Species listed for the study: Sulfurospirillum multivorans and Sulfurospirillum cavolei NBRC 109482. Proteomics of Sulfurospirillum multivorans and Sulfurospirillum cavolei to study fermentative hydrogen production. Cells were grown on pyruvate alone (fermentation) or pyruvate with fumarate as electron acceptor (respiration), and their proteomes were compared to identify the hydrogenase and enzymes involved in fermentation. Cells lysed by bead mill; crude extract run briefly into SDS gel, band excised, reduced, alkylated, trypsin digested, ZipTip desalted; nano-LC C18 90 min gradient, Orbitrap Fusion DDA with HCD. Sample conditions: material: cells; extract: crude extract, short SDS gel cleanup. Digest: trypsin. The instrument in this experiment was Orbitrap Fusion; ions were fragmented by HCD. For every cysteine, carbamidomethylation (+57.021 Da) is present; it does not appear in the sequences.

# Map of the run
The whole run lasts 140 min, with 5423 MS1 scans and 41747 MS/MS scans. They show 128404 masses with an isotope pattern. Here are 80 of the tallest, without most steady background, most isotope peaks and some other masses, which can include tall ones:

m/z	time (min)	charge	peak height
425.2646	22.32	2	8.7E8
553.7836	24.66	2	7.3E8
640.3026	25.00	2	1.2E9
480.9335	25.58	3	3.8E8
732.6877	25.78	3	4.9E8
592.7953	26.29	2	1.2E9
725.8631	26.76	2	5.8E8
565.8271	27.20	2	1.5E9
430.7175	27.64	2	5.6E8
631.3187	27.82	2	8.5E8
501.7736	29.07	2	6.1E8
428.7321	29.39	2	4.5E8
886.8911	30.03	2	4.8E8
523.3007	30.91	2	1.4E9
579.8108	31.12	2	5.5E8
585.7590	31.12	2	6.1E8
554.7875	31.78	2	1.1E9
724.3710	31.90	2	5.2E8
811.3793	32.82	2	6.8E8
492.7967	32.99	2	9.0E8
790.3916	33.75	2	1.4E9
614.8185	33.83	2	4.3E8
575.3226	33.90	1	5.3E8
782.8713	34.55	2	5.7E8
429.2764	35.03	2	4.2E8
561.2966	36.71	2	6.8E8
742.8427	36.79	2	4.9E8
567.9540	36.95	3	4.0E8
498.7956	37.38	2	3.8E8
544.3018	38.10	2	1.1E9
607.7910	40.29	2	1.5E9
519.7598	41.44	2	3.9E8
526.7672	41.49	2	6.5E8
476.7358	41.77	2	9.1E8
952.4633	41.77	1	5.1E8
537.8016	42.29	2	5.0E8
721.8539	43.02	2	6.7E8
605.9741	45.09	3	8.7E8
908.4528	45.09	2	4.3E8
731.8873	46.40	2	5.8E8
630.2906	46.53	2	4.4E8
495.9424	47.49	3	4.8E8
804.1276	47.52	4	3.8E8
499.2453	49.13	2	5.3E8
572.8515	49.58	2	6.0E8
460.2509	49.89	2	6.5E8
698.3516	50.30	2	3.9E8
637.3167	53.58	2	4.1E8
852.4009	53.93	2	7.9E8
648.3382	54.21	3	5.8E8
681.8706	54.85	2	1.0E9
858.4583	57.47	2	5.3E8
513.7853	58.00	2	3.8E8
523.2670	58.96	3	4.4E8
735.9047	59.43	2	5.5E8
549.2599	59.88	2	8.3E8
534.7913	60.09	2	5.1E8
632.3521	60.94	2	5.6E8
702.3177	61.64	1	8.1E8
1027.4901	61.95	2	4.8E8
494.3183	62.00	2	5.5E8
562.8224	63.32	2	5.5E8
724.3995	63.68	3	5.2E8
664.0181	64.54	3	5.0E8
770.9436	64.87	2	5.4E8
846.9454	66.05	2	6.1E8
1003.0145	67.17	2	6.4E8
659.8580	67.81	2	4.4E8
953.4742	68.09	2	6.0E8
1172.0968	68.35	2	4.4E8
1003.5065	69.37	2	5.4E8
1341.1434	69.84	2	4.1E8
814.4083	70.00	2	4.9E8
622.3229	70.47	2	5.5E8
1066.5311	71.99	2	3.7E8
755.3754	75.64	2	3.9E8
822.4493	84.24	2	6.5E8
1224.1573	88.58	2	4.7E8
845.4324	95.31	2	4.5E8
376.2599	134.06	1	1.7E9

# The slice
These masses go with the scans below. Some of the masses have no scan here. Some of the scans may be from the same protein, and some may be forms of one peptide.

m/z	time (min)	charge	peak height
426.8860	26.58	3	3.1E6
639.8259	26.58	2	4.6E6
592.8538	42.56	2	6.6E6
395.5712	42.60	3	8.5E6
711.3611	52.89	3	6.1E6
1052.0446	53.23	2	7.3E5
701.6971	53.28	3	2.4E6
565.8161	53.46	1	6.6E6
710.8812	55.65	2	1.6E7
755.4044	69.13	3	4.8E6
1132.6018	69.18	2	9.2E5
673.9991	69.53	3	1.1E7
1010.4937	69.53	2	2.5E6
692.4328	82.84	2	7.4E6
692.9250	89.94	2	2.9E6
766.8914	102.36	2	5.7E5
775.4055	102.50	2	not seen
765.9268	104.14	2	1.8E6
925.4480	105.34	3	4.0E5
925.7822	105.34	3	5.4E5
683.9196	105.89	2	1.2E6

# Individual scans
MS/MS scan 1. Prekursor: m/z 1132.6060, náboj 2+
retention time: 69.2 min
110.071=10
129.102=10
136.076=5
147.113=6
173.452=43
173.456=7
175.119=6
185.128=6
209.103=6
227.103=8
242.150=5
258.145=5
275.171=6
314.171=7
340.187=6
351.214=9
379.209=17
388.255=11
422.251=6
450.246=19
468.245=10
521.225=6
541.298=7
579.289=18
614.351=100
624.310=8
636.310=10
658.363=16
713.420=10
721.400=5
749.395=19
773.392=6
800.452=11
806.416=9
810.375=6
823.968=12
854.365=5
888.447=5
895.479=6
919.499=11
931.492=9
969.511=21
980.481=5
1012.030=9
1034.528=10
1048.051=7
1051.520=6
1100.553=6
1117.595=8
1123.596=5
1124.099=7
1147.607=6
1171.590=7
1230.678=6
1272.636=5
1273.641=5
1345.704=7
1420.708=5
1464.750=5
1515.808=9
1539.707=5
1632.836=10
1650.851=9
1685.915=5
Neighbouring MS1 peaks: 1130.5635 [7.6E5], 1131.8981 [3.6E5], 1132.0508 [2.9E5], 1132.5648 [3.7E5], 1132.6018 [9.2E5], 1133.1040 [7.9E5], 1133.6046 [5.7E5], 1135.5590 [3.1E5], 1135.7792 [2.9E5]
Top hit: AVAHAEGLGIDLSVMSVPELQK - 0.99
Peaks accounted for:
y5	614.351
b8	749.395
b5	450.246
b6	579.289
b4	379.209
y7	800.452
b10	919.499
y3	388.255
imm H	110.071
b17-H2O	1632.836
y6	713.420
b11	1034.528
y1-H2O	129.102
int PELQ	468.245
b7	636.310
b9	806.416
y19^2	1012.030
y8	931.492
y14	1515.808
a4	351.214
b17	1650.851
int PE	227.103
y10	1117.595
precursor-H2O^2 isotope	1124.099
y12	1345.704
a5	422.251
b12	1147.607
int PEL	340.187
y2	275.171
y1	147.113
int AH	209.103
y11	1230.678
y2-NH3	258.145
b3	242.150
b15	1464.750
y16	1685.915
a8	721.400
precursor-H2O^2	1123.596

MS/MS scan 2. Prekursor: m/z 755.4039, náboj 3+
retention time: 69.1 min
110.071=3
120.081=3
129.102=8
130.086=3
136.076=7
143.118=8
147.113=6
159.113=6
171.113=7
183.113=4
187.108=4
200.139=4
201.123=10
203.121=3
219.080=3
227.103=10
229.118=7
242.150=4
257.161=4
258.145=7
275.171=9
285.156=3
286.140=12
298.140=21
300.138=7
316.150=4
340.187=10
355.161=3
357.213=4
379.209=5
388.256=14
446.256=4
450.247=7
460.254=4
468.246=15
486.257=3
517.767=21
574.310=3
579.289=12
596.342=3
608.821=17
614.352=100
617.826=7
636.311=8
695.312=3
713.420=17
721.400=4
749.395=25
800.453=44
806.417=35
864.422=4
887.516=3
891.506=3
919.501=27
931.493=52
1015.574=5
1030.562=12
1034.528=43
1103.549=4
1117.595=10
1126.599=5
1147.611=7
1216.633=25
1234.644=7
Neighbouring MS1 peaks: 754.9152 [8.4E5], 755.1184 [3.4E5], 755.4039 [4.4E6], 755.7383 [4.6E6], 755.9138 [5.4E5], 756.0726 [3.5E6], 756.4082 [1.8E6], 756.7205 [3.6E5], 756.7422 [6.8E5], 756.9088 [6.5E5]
Same neutral mass as scan 1, in a different charge state and at about the same time. Recurring here: that scan's y1, y2, y3, y5, y6, y7, y8 and y10.
Top hit: AVAHAEGLGIDLSVMSVPELQK - 0.99
Peaks accounted for:
y5	614.352
y8	931.493
y7	800.453
b11	1034.528
b9	806.417
b10	919.501
b13-H2O	1216.633
b8	749.395
b11^2	517.767
int DLS-H2O	298.140
y6	713.420
b13-H2O^2	608.821
int PELQ	468.246
y3	388.256
int GID	286.140
y9	1030.562
b6	579.289
int LS	201.123
int PE	227.103
int PEL	340.187
y10	1117.595
y2	275.171
y1-H2O	129.102
b7	636.311
a2	143.118
b13	1234.644
b13^2	617.826
b12	1147.611
b5	450.247
b2	171.113
y2-NH3	258.145
int ID	229.118
y1	147.113
int SV-CO	159.113
b4	379.209
int LS-H2O	183.113
a8	721.400
y2-H2O	257.161
b3	242.150
b10^2	460.254
int SV	187.108
int DLS	316.150
y6^2	357.213
y5-H2O	596.342
b12^2	574.310
a10	891.506
imm H	110.071
y1-NH3	130.086
int MS	219.080

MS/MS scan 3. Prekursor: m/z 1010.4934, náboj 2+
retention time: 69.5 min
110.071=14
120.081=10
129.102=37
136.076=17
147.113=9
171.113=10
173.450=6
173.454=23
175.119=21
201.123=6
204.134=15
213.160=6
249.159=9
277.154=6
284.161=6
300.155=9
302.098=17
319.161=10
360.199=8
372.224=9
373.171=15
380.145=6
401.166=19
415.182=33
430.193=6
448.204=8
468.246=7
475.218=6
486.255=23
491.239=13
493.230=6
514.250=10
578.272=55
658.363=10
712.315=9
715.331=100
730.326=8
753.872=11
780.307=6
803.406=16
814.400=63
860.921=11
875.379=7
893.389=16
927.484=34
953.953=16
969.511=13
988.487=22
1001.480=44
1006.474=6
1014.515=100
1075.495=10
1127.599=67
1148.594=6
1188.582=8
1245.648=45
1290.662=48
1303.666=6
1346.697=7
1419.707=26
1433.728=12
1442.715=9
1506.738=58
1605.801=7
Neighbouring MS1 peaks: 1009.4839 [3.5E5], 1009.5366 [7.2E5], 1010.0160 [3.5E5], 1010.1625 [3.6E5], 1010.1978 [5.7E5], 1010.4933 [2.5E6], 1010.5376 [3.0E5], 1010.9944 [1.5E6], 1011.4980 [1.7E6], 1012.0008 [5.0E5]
Top hit: IGEDVSEYLSLVHSMNAR - 0.99
Peaks accounted for:
y6	715.331
y9	1014.515
y10	1127.599
y7	814.400
y13	1506.738
y5	578.272
y11	1290.662
precursor-H2O^2	1001.480
y8	927.484
b4	415.182
y12	1419.707
a5	486.255
y1	175.119
int GEDV	401.166
imm Y	136.076
int GED	302.098
b8	893.389
y14^2	803.406
y17^2	953.953
imm H	110.071
y4	491.239
y15^2	860.921
y13^2	753.872
b10-H2O	1075.495
b5	514.250
b2	171.113
b3	300.155
int YL-CO	249.159
b13	1442.715
b7-H2O	712.315
b7	730.326
y3	360.199
b11-H2O	1188.582
b8-H2O	875.379
y14	1605.801
b9	1006.474
int YL	277.154
int LS	201.123
int SEY	380.145
int SEYL	493.230
int LV	213.160

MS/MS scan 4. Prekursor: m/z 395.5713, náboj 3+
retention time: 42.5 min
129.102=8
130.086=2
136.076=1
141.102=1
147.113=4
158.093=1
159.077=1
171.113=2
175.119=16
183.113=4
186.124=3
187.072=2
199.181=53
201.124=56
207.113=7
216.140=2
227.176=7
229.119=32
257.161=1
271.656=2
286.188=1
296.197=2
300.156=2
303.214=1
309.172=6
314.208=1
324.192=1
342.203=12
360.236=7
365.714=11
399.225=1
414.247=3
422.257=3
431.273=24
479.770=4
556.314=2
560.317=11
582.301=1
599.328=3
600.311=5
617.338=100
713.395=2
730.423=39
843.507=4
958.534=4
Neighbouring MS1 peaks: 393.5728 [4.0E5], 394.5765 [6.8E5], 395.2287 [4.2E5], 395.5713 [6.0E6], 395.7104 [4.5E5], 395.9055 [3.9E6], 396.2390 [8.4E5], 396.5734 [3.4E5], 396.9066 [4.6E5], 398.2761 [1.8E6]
Top hit: LIDLIGEAGKR - 0.99
Peaks accounted for:
y6	617.338
int ID-CO	201.124
a2	199.181
y7	730.423
int ID	229.119
y4	431.273
y1	175.119
b3	342.203
y7^2	365.714
y5	560.317
y3	360.236
b2	227.176
y6^2	309.172
y6-NH3	600.311
y9	958.534
y8	843.507
y9^2	479.770
int GK	186.124
y4-NH3	414.247
y6-H2O	599.328
y8^2	422.257
int IG	171.113
int GE	187.072
y5-H2O^2	271.656
y7-NH3	713.395
y4^2	216.140
int IGE	300.156
int DLIG	399.225
y2	303.214
int AGK	257.161
int GE-CO	159.077
y2-NH3	286.188
a3	314.208
y1-NH3	158.093
b3-H2O	324.192

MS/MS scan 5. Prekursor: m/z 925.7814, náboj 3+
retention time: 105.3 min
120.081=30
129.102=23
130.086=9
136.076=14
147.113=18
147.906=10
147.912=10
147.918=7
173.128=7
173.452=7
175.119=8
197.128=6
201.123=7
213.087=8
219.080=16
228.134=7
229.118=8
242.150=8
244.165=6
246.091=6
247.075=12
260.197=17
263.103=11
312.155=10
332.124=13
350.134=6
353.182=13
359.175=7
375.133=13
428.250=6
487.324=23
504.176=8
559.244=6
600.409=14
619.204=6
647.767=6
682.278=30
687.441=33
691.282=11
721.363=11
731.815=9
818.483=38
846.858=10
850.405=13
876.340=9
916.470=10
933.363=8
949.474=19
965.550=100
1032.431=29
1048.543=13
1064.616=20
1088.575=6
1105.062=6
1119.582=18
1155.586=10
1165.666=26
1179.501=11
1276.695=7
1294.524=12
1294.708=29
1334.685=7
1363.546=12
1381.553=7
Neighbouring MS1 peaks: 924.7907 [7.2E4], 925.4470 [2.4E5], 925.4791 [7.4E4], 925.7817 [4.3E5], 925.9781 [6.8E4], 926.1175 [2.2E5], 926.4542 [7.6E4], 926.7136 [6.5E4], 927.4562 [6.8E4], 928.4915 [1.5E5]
Top hit: DMQEDKEGVFDSVETVFMSLNILK isolated at M+1 - 0.99
Peaks accounted for:
y8	965.550
y7	818.483
y6	687.441
b12-H2O^2	682.278
imm F	120.081
b9	1032.431
y11	1294.708
y10	1165.666
y4	487.324
y1-H2O	129.102
y9	1064.616
y1	147.113
y2	260.197
a2	219.080
y5	600.409
int FDS-H2O	332.124
b3	375.133
b11	1294.524
b12-H2O	1363.546
b2	247.075
b10	1179.501
b12^2	691.282
int FD	263.103
b15-H2O^2	846.858
y1-NH3	130.086
b7	876.340
b13-H2O^2	731.815
b8	933.363
b4	504.176
int VE	229.118
b12	1381.553
y11-H2O	1276.695
int TV-CO	173.128
int TV	201.123
int LN	228.134
y4^2	244.165
b11^2	647.767
int SLNI	428.250
int FDS	350.134
b5	619.204

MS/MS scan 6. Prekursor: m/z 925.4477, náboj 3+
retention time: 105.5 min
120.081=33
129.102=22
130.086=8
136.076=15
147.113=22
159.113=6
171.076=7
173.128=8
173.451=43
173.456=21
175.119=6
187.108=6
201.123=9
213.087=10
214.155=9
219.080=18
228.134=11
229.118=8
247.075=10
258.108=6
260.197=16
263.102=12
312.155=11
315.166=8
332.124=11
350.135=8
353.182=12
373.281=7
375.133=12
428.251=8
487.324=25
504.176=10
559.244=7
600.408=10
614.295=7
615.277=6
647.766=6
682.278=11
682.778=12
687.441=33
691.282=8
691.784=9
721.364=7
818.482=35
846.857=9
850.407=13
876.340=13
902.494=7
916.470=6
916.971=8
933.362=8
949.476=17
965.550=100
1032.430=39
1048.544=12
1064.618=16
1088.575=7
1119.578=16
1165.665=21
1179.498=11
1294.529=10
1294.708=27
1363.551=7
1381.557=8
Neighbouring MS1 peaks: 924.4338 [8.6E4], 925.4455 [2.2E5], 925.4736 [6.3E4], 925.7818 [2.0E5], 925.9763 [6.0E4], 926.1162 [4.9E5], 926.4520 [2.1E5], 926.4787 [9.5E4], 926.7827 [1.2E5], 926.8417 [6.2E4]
Top hit: DMQEDKEGVFDSVETVFMSLNILK - 0.99
Peaks accounted for:
y8	965.550
b9	1032.430
y7	818.482
imm F	120.081
y6	687.441
y11	1294.708
y4	487.324
y1-H2O	129.102
y1	147.113
y10	1165.665
a2	219.080
y2	260.197
y9	1064.618
b7	876.340
int FD	263.102
b3	375.133
b12-H2O^2 isotope	682.778
int FDS-H2O	332.124
b10	1179.498
int LN	228.134
b12-H2O^2	682.278
b4	504.176
b2	247.075
y5	600.408
b11	1294.529
int TV	201.123
b15-H2O^2	846.857
b12^2 isotope	691.784
y1-NH3	130.086
int FDS	350.135
int KEG	315.166
int SLNI	428.251
int TV-CO	173.128
int VE	229.118
b12	1381.557
b12^2	691.282
b8	933.362
b12-H2O	1363.551
y3	373.281
b11^2	647.766
int QE	258.108
int SV-CO	159.113
int SV	187.108

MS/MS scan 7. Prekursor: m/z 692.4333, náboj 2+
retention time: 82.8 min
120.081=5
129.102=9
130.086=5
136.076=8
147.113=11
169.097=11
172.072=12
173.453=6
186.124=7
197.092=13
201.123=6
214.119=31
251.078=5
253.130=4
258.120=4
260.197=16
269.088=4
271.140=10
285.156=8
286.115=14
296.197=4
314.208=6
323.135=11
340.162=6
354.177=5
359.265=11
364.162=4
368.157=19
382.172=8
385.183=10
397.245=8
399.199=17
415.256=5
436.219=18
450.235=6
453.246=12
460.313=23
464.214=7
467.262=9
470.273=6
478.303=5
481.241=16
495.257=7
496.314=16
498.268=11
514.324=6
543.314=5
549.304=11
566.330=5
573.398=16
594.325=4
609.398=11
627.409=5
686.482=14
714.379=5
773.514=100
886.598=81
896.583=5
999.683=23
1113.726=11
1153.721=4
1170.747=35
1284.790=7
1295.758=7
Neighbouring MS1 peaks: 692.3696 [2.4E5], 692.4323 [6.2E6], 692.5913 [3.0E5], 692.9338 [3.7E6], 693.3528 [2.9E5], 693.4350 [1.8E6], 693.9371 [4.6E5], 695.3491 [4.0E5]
Top hit: VNGNLISLLTVLK - 0.99
Peaks accounted for:
y7	773.514
y8	886.598
y11	1170.747
b2	214.119
y9	999.683
y4	460.313
b4-NH3	368.157
int NGNL	399.199
y2	260.197
b5-NH3	481.241
y5	573.398
y6	686.482
int NGN	286.115
b2-NH3	197.092
int NG	172.072
y1	147.113
b5	498.268
y10	1113.726
y3	359.265
b3	271.140
b4	385.183
y1-H2O	129.102
int GNL	285.156
a2	186.124
y12	1284.790
int LIS	314.208
a5	470.273
int IS	201.123
int SLLT	415.256
y1-NH3	130.086
y11-NH3	1153.721
b6-NH3	594.325
b3-H2O	253.130
int LIS-H2O	296.197

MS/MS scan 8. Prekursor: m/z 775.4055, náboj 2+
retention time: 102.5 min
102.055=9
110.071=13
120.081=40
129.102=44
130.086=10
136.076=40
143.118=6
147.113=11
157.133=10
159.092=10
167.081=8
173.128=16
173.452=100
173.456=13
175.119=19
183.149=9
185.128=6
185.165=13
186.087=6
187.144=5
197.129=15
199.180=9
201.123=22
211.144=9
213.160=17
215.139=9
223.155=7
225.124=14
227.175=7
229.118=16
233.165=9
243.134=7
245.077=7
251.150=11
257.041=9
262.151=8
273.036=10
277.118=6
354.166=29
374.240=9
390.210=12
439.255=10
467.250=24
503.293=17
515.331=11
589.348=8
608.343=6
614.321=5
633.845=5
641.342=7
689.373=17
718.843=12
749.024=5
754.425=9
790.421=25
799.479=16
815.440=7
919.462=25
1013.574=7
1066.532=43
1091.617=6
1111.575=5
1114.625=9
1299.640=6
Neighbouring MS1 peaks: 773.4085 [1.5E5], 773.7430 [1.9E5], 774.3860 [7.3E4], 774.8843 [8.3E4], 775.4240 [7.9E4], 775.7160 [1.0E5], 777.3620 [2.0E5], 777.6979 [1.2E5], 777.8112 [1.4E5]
Top hit: QIEIFETWIQSR - 0.99
Peaks accounted for:
y8	1066.532
imm F	120.081
b3-NH3	354.166
y7	919.462
y6	790.421
b4-NH3	467.250
y1	175.119
y5	689.373
y4	503.293
b2-NH3	225.124
y3	390.210
imm W	159.092
imm E	102.055
y2	262.151
b5-NH3	614.321

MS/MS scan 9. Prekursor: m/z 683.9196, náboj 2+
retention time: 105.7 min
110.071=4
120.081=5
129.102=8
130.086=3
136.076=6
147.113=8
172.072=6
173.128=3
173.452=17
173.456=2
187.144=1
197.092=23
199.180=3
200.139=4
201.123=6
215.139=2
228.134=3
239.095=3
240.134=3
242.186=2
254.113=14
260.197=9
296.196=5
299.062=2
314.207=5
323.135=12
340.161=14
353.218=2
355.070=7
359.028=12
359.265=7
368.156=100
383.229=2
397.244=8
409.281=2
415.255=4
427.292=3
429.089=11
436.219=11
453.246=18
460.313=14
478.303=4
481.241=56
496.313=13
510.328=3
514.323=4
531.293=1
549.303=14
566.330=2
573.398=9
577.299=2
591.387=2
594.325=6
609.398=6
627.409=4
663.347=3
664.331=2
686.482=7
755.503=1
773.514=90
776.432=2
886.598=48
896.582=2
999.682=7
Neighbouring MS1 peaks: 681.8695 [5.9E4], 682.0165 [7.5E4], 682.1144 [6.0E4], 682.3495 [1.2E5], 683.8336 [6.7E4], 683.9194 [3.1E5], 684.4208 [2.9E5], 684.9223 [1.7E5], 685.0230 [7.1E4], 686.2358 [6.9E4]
Compared with scan 7, the neutral mass is about 17.03 Da lighter. Recurring here: scan 7's y2, y3, y4, y5, y6, y7, y8 and y9. Moved by the same mass: scan 7's b2 to 197.092, b3 to 254.113, b4 to 368.156, b5 to 481.241.
Top hit: VN(-nh3)GNLISLLTVLK - 0.70
Peaks accounted for:
b4	368.156
y7	773.514
b5	481.241
y8	886.598
b2	197.092
a5	453.246
b3	254.113
y4	460.313
a4	340.161
y2	260.197
y5	573.398
y1-H2O	129.102
y1	147.113
y6	686.482
y9	999.682
y3	359.265
int IS	201.123
b6	594.325
int GN	172.072
int LIS	314.207
int LIS-H2O	296.196
int NL-CO	200.139
int SLLT	415.255
int IS-CO	173.128
y1-NH3	130.086
int LISL	427.292
b7-H2O	663.347
int NL	228.134
int LT	215.139
a6	566.330
b6-NH3	577.299
y2-H2O	242.186
b8-H2O	776.432
b7-NH3	664.331
y7-H2O	755.503
int LT-CO	187.144

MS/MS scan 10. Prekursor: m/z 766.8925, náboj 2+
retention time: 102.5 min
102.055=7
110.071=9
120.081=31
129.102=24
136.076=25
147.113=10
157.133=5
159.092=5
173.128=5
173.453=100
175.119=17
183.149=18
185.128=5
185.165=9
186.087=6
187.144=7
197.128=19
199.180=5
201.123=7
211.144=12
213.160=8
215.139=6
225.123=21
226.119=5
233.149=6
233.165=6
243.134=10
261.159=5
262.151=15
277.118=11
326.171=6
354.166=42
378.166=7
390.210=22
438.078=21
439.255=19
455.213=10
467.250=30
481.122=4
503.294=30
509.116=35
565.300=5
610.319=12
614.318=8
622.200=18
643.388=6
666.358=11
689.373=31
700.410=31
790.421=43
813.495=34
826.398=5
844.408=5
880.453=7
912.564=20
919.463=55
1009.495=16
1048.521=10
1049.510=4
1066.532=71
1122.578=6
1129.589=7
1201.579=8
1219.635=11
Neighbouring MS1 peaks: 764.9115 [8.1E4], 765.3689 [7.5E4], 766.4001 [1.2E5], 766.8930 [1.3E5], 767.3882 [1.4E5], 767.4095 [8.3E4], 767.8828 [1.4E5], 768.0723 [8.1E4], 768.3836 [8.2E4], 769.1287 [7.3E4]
Compared with scan 8, this peptide measures about 17.03 Da lighter. Shared peaks include scan 8's y1, y2, y3, y4, y5, y6, y7 and y8.
Top hit: (pyro)-QIEIFETWIQSR - 0.99
Peaks accounted for:
y8	1066.532
y7	919.463
y6	790.421
b3	354.166
y5	689.373
imm F	120.081
b4	467.250
y4	503.294
y3	390.210
b2	225.123
a2	197.128
a4	439.255
y1	175.119
y2	262.151
int FE	277.118
int IE	243.134
y8-H2O	1048.521
b5	614.318
int FET	378.166
imm E	102.055
int IF-CO	233.165
int IE-CO	215.139
a3	326.171
b7	844.408
imm W	159.092
b7-H2O	826.398
int IF	261.159
y8-NH3	1049.510

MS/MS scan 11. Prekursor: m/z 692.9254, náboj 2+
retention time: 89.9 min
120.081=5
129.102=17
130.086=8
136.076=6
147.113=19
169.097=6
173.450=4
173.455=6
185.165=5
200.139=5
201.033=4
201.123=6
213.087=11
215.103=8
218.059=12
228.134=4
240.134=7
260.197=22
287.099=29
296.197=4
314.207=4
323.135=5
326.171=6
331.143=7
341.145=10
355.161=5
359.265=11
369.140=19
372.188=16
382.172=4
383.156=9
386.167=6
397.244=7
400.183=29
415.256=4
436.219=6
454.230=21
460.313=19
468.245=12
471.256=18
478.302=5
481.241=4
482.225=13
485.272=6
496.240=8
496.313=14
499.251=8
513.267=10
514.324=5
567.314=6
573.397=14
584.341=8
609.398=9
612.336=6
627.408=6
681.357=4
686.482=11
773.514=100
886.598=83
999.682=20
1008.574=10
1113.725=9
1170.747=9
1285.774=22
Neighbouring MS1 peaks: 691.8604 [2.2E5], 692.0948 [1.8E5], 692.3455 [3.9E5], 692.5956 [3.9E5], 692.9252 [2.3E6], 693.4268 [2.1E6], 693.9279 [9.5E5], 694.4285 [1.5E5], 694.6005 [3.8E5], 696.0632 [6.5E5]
Relative to scan 7, the neutral mass is about 0.98 Da heavier. Recurring here: that scan's y4, y5, y6, y7, y8, y9, y10 and y11. Shifted by that mass: that scan's b2 to 215.103, b4 to 386.167, b5 to 499.251, y12 to 1285.774.
Top hit: VN(deam)GNLISLLTVLK - 0.99
Peaks accounted for:
y7	773.514
y8	886.598
int N(deam)GNL	400.183
int N(deam)GN	287.099
y12	1285.774
y2	260.197
y9	999.682
y4	460.313
y1	147.113
b4-NH3	369.140
a5	471.256
y1-H2O	129.102
y5	573.397
b5-NH3	482.225
y6	686.482
y3	359.265
b10-H2O	1008.574
y10	1113.725
y11	1170.747
b5	499.251
y1-NH3	130.086
b2	215.103
a6	584.341
b4	386.167
b6	612.336
int IS	201.123
int NL-CO	200.139
int LIS-H2O	296.197
int SLLT	415.256
b7-H2O	681.357
int LIS	314.207
b5-H2O	481.241
int NL	228.134

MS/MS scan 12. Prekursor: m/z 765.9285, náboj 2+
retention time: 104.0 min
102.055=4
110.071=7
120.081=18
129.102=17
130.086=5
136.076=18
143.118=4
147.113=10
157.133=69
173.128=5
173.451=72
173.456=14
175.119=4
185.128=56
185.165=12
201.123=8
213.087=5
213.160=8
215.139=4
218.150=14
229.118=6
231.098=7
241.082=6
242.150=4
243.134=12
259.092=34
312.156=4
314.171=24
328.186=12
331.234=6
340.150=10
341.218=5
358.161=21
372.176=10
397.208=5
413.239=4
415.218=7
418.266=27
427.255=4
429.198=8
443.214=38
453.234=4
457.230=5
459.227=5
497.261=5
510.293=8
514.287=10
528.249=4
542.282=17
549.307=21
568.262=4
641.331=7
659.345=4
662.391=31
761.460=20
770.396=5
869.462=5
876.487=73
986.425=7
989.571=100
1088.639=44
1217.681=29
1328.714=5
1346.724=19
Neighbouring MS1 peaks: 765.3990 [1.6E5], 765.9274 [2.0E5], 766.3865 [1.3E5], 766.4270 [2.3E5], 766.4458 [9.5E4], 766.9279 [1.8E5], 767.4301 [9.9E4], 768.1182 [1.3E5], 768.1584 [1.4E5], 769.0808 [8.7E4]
Top hit: ALEEVIDVLMSIAK - 0.99
Peaks accounted for:
y9	989.571
y8	876.487
a2	157.133
b2	185.128
y10	1088.639
b4	443.214
int EE	259.092
y6	662.391
y11	1217.681
y4	418.266
b3	314.171
int EEV	358.161
y5	549.307
y7	761.460
y12	1346.724
b5	542.282
y1-H2O	129.102
y2	218.150
int VI-CO	185.165
int LE	243.134
int VID	328.186
a5	514.287
int LEE	372.176
int EEV-H2O	340.150
y1	147.113
y2-NH3	201.123
int VI	213.160
int EE-CO	231.098
a4	415.218
y3	331.234
int EV	229.118
int EE-H2O	241.082
y1-NH3	130.086
int DVLM	459.227
y12-H2O	1328.714
int EVID	457.230
b7	770.396
b8	869.462
int VIDV	427.255
imm E	102.055
int LE-CO	215.139

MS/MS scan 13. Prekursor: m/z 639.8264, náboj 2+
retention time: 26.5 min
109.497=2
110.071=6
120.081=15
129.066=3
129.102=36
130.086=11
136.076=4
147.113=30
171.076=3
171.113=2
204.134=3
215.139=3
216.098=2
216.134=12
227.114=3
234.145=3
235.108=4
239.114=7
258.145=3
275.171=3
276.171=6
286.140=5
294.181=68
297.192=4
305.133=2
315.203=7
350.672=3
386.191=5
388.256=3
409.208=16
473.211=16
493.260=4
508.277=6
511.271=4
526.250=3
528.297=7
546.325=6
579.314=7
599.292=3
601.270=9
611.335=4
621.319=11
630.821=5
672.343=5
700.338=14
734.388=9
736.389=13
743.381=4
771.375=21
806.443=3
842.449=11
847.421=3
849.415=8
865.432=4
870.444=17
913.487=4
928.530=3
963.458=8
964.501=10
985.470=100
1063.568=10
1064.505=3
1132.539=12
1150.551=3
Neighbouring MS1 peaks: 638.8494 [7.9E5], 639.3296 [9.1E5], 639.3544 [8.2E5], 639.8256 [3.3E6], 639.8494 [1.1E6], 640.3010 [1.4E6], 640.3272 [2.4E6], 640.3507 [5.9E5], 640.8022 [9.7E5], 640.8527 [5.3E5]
Top hit: SRNDQVAVDFK - 0.99
Peaks accounted for:
b9	985.470
y2	294.181
y1-H2O	129.102
y1	147.113
b7	771.375
b8	870.444
y3	409.208
b4	473.211
imm F	120.081
b6	700.338
b10	1132.539
y1-NH3	130.086
a8	842.449
b5	601.270
y5	579.314
y2-H2O	276.171
y4	508.277
a6	672.343
int AVD	286.140
precursor-H2O^2	630.821
b7^2	386.191
a7	743.381
b6^2	350.672
b2-NH3	227.114
y7	806.443
int VA	171.113
Looks chimeric with: GASTNDGMSALQK/2 at m/z 640.30, with b2 129.066, b3 216.098, y2 275.171, y3 388.256, y5 546.325, y7 734.388, y8 849.415, y9 963.458, y10 1064.505

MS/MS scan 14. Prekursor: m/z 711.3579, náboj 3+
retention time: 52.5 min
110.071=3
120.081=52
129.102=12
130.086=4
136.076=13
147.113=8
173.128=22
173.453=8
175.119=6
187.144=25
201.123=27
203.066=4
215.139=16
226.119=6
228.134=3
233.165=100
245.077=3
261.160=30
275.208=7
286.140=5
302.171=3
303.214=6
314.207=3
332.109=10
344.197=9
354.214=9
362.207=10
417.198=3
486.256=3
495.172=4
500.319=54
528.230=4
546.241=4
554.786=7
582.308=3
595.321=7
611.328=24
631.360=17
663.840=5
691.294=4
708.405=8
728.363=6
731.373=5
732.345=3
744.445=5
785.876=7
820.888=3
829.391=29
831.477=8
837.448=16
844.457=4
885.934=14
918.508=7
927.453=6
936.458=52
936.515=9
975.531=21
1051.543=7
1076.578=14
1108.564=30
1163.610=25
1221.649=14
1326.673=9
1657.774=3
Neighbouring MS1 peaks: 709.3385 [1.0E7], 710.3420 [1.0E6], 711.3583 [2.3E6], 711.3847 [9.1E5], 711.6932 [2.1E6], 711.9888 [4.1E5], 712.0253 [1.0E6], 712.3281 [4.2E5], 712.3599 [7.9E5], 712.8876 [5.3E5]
Top hit: FITLSDEYSTGSSIMPQKK - 0.99
Peaks accounted for:
a2	233.165
y4	500.319
imm F	120.081
y17^2	936.458
b2	261.160
y15^2	829.391
int LS	201.123
int IT-CO	187.144
y11	1163.610
int LS-CO	173.128
y9	975.531
y5	631.360
int IT	215.139
y16^2	885.934
y10	1076.578
imm Y	136.076
y1-H2O	129.102
b3	362.207
int SDE	332.109
b3-H2O	344.197
y12	1326.673
int PQK	354.214
y7	831.477
y1	147.113
y8	918.508
y2	275.208
y14^2	785.876
y13^2	728.363
y17-H2O^2	927.453
int PQ	226.119
y6	744.445
y12^2	663.840
int SD	203.066
int SDEY	495.172
y1-NH3	130.086
int TLSD	417.198
y11^2	582.308
int DE	245.077
y15	1657.774
int TLS	302.171

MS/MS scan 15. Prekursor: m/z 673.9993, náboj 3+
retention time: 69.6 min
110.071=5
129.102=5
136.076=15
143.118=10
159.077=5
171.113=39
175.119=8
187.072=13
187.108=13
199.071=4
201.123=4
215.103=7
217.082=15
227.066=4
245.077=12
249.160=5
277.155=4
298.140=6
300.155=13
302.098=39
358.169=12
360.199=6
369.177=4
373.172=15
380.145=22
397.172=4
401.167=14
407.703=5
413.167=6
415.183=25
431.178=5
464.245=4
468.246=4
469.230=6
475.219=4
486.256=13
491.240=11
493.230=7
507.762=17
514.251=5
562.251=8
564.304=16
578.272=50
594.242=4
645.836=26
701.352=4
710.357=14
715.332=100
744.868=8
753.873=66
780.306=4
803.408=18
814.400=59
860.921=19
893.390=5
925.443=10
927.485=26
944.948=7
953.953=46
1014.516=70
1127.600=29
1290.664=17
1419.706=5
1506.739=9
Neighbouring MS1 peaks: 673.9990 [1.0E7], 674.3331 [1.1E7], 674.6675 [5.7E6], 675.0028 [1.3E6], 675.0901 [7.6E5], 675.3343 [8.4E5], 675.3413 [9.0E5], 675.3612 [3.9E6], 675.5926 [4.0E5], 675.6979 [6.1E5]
The same neutral mass as scan 3, at another charge and at about the same time. The peaks in common include that scan's y10, y11, y12, y13, y13^2, y14^2, y15^2 and y17^2.
Top hit: IGEDVSEYLSLVHSMNAR - 0.99
Peaks accounted for:
y6	715.332
y9	1014.516
y13^2	753.873
y7	814.400
y5	578.272
y17^2	953.953
b2	171.113
int GED	302.098
y10	1127.600
y11^2	645.836
y8	927.485
b4	415.183
int SEY	380.145
y15^2	860.921
y14^2	803.408
y11	1290.664
y9^2	507.762
y10^2	564.304
imm Y	136.076
int SE	217.082
int GEDV	401.167
y12^2	710.357
a5	486.256
int GE	187.072
int VS	187.108
b3	300.155
y6^2	358.169
int ED	245.077
y4	491.240
y16^2	925.443
a2	143.118
y13	1506.739
y1	175.119
y13-H2O^2	744.868
int DV	215.103
y17-H2O^2	944.948
int SEYL	493.230
y3	360.199
y12	1419.706
int EDVS	431.178
b5	514.251
y7^2	407.703
imm H	110.071
int YL-CO	249.160
int GE-CO	159.077
b8	893.390
y12-H2O^2	701.352
int ED-H2O	227.066
int LS	201.123
b4-H2O	397.172
y8^2	464.245
int SE-H2O	199.071
int YL	277.155

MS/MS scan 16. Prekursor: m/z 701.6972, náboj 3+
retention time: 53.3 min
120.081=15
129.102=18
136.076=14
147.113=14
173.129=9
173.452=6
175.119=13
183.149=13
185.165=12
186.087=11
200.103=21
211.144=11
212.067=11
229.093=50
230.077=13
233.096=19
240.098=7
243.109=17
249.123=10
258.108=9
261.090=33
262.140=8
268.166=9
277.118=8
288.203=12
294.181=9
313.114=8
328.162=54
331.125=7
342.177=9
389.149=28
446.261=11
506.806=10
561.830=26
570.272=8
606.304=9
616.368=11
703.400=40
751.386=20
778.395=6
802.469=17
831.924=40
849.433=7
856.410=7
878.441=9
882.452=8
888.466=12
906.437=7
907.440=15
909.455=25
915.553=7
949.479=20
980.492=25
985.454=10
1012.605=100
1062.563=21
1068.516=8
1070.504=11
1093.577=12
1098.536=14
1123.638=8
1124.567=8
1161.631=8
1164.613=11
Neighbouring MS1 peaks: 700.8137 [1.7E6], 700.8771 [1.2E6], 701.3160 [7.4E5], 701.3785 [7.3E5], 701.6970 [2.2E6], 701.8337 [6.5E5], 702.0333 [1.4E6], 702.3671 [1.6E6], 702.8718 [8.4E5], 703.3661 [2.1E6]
Top hit: NNVLPLGCAALAGTPHNIDR - 0.90
Peaks accounted for:
b3	328.162
b2	229.093
y16^2	831.924
y9	980.492
y8	909.455
y6	751.386
y1	175.119
y10	1093.577
y17^2	888.466
b2-NH3	212.067
y11	1164.613
int PLG	268.166
int PLGCAA	570.272

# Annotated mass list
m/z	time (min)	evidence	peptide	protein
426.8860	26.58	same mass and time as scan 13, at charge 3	SRNDQVAVDFK	argH
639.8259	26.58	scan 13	SRNDQVAVDFK	argH
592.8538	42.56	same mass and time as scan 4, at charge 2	LIDLIGEAGKR	argH
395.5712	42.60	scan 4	LIDLIGEAGKR	argH
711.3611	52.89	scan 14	FITLSDEYSTGSSIMPQKK	argH
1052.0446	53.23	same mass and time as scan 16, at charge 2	NNVLPLGCAALAGTPHNIDR	argH
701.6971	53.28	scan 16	NNVLPLGCAALAGTPHNIDR	argH
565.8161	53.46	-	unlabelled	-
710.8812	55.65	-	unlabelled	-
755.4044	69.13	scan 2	AVAHAEGLGIDLSVMSVPELQK	argH
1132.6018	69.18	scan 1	AVAHAEGLGIDLSVMSVPELQK	argH
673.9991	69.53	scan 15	IGEDVSEYLSLVHSMNAR	argH
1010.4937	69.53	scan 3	IGEDVSEYLSLVHSMNAR	argH
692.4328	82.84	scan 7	VNGNLISLLTVLK	argH
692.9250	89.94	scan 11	VN(deam)GNLISLLTVLK	argH
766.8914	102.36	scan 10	(pyro)-QIEIFETWIQSR	argH
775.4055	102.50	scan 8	QIEIFETWIQSR	argH
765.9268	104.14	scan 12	ALEEVIDVLMSIAK	argH
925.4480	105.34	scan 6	DMQEDKEGVFDSVETVFMSLNILK	argH
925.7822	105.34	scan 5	DMQEDKEGVFDSVETVFMSLNILK isolated at M+1	argH
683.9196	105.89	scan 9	VN(-nh3)GNLISLLTVLK (uncertain)	argH, if the peptide is right

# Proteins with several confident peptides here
- Scans 1, 2, 3, 4, 5, 6, 7, 8, 10, 11, 12, 13, 14, 15 and 16: 10 peptides of Argininosuccinate lyase (argH, A0AA86DZ44). These scans cover residues 92-102, 108-118, 131-144, 190-209, 266-284, 299-311, 320-343, 392-413, 418-435 and 449-460 of its 461 residues. Scan 9 may belong here too.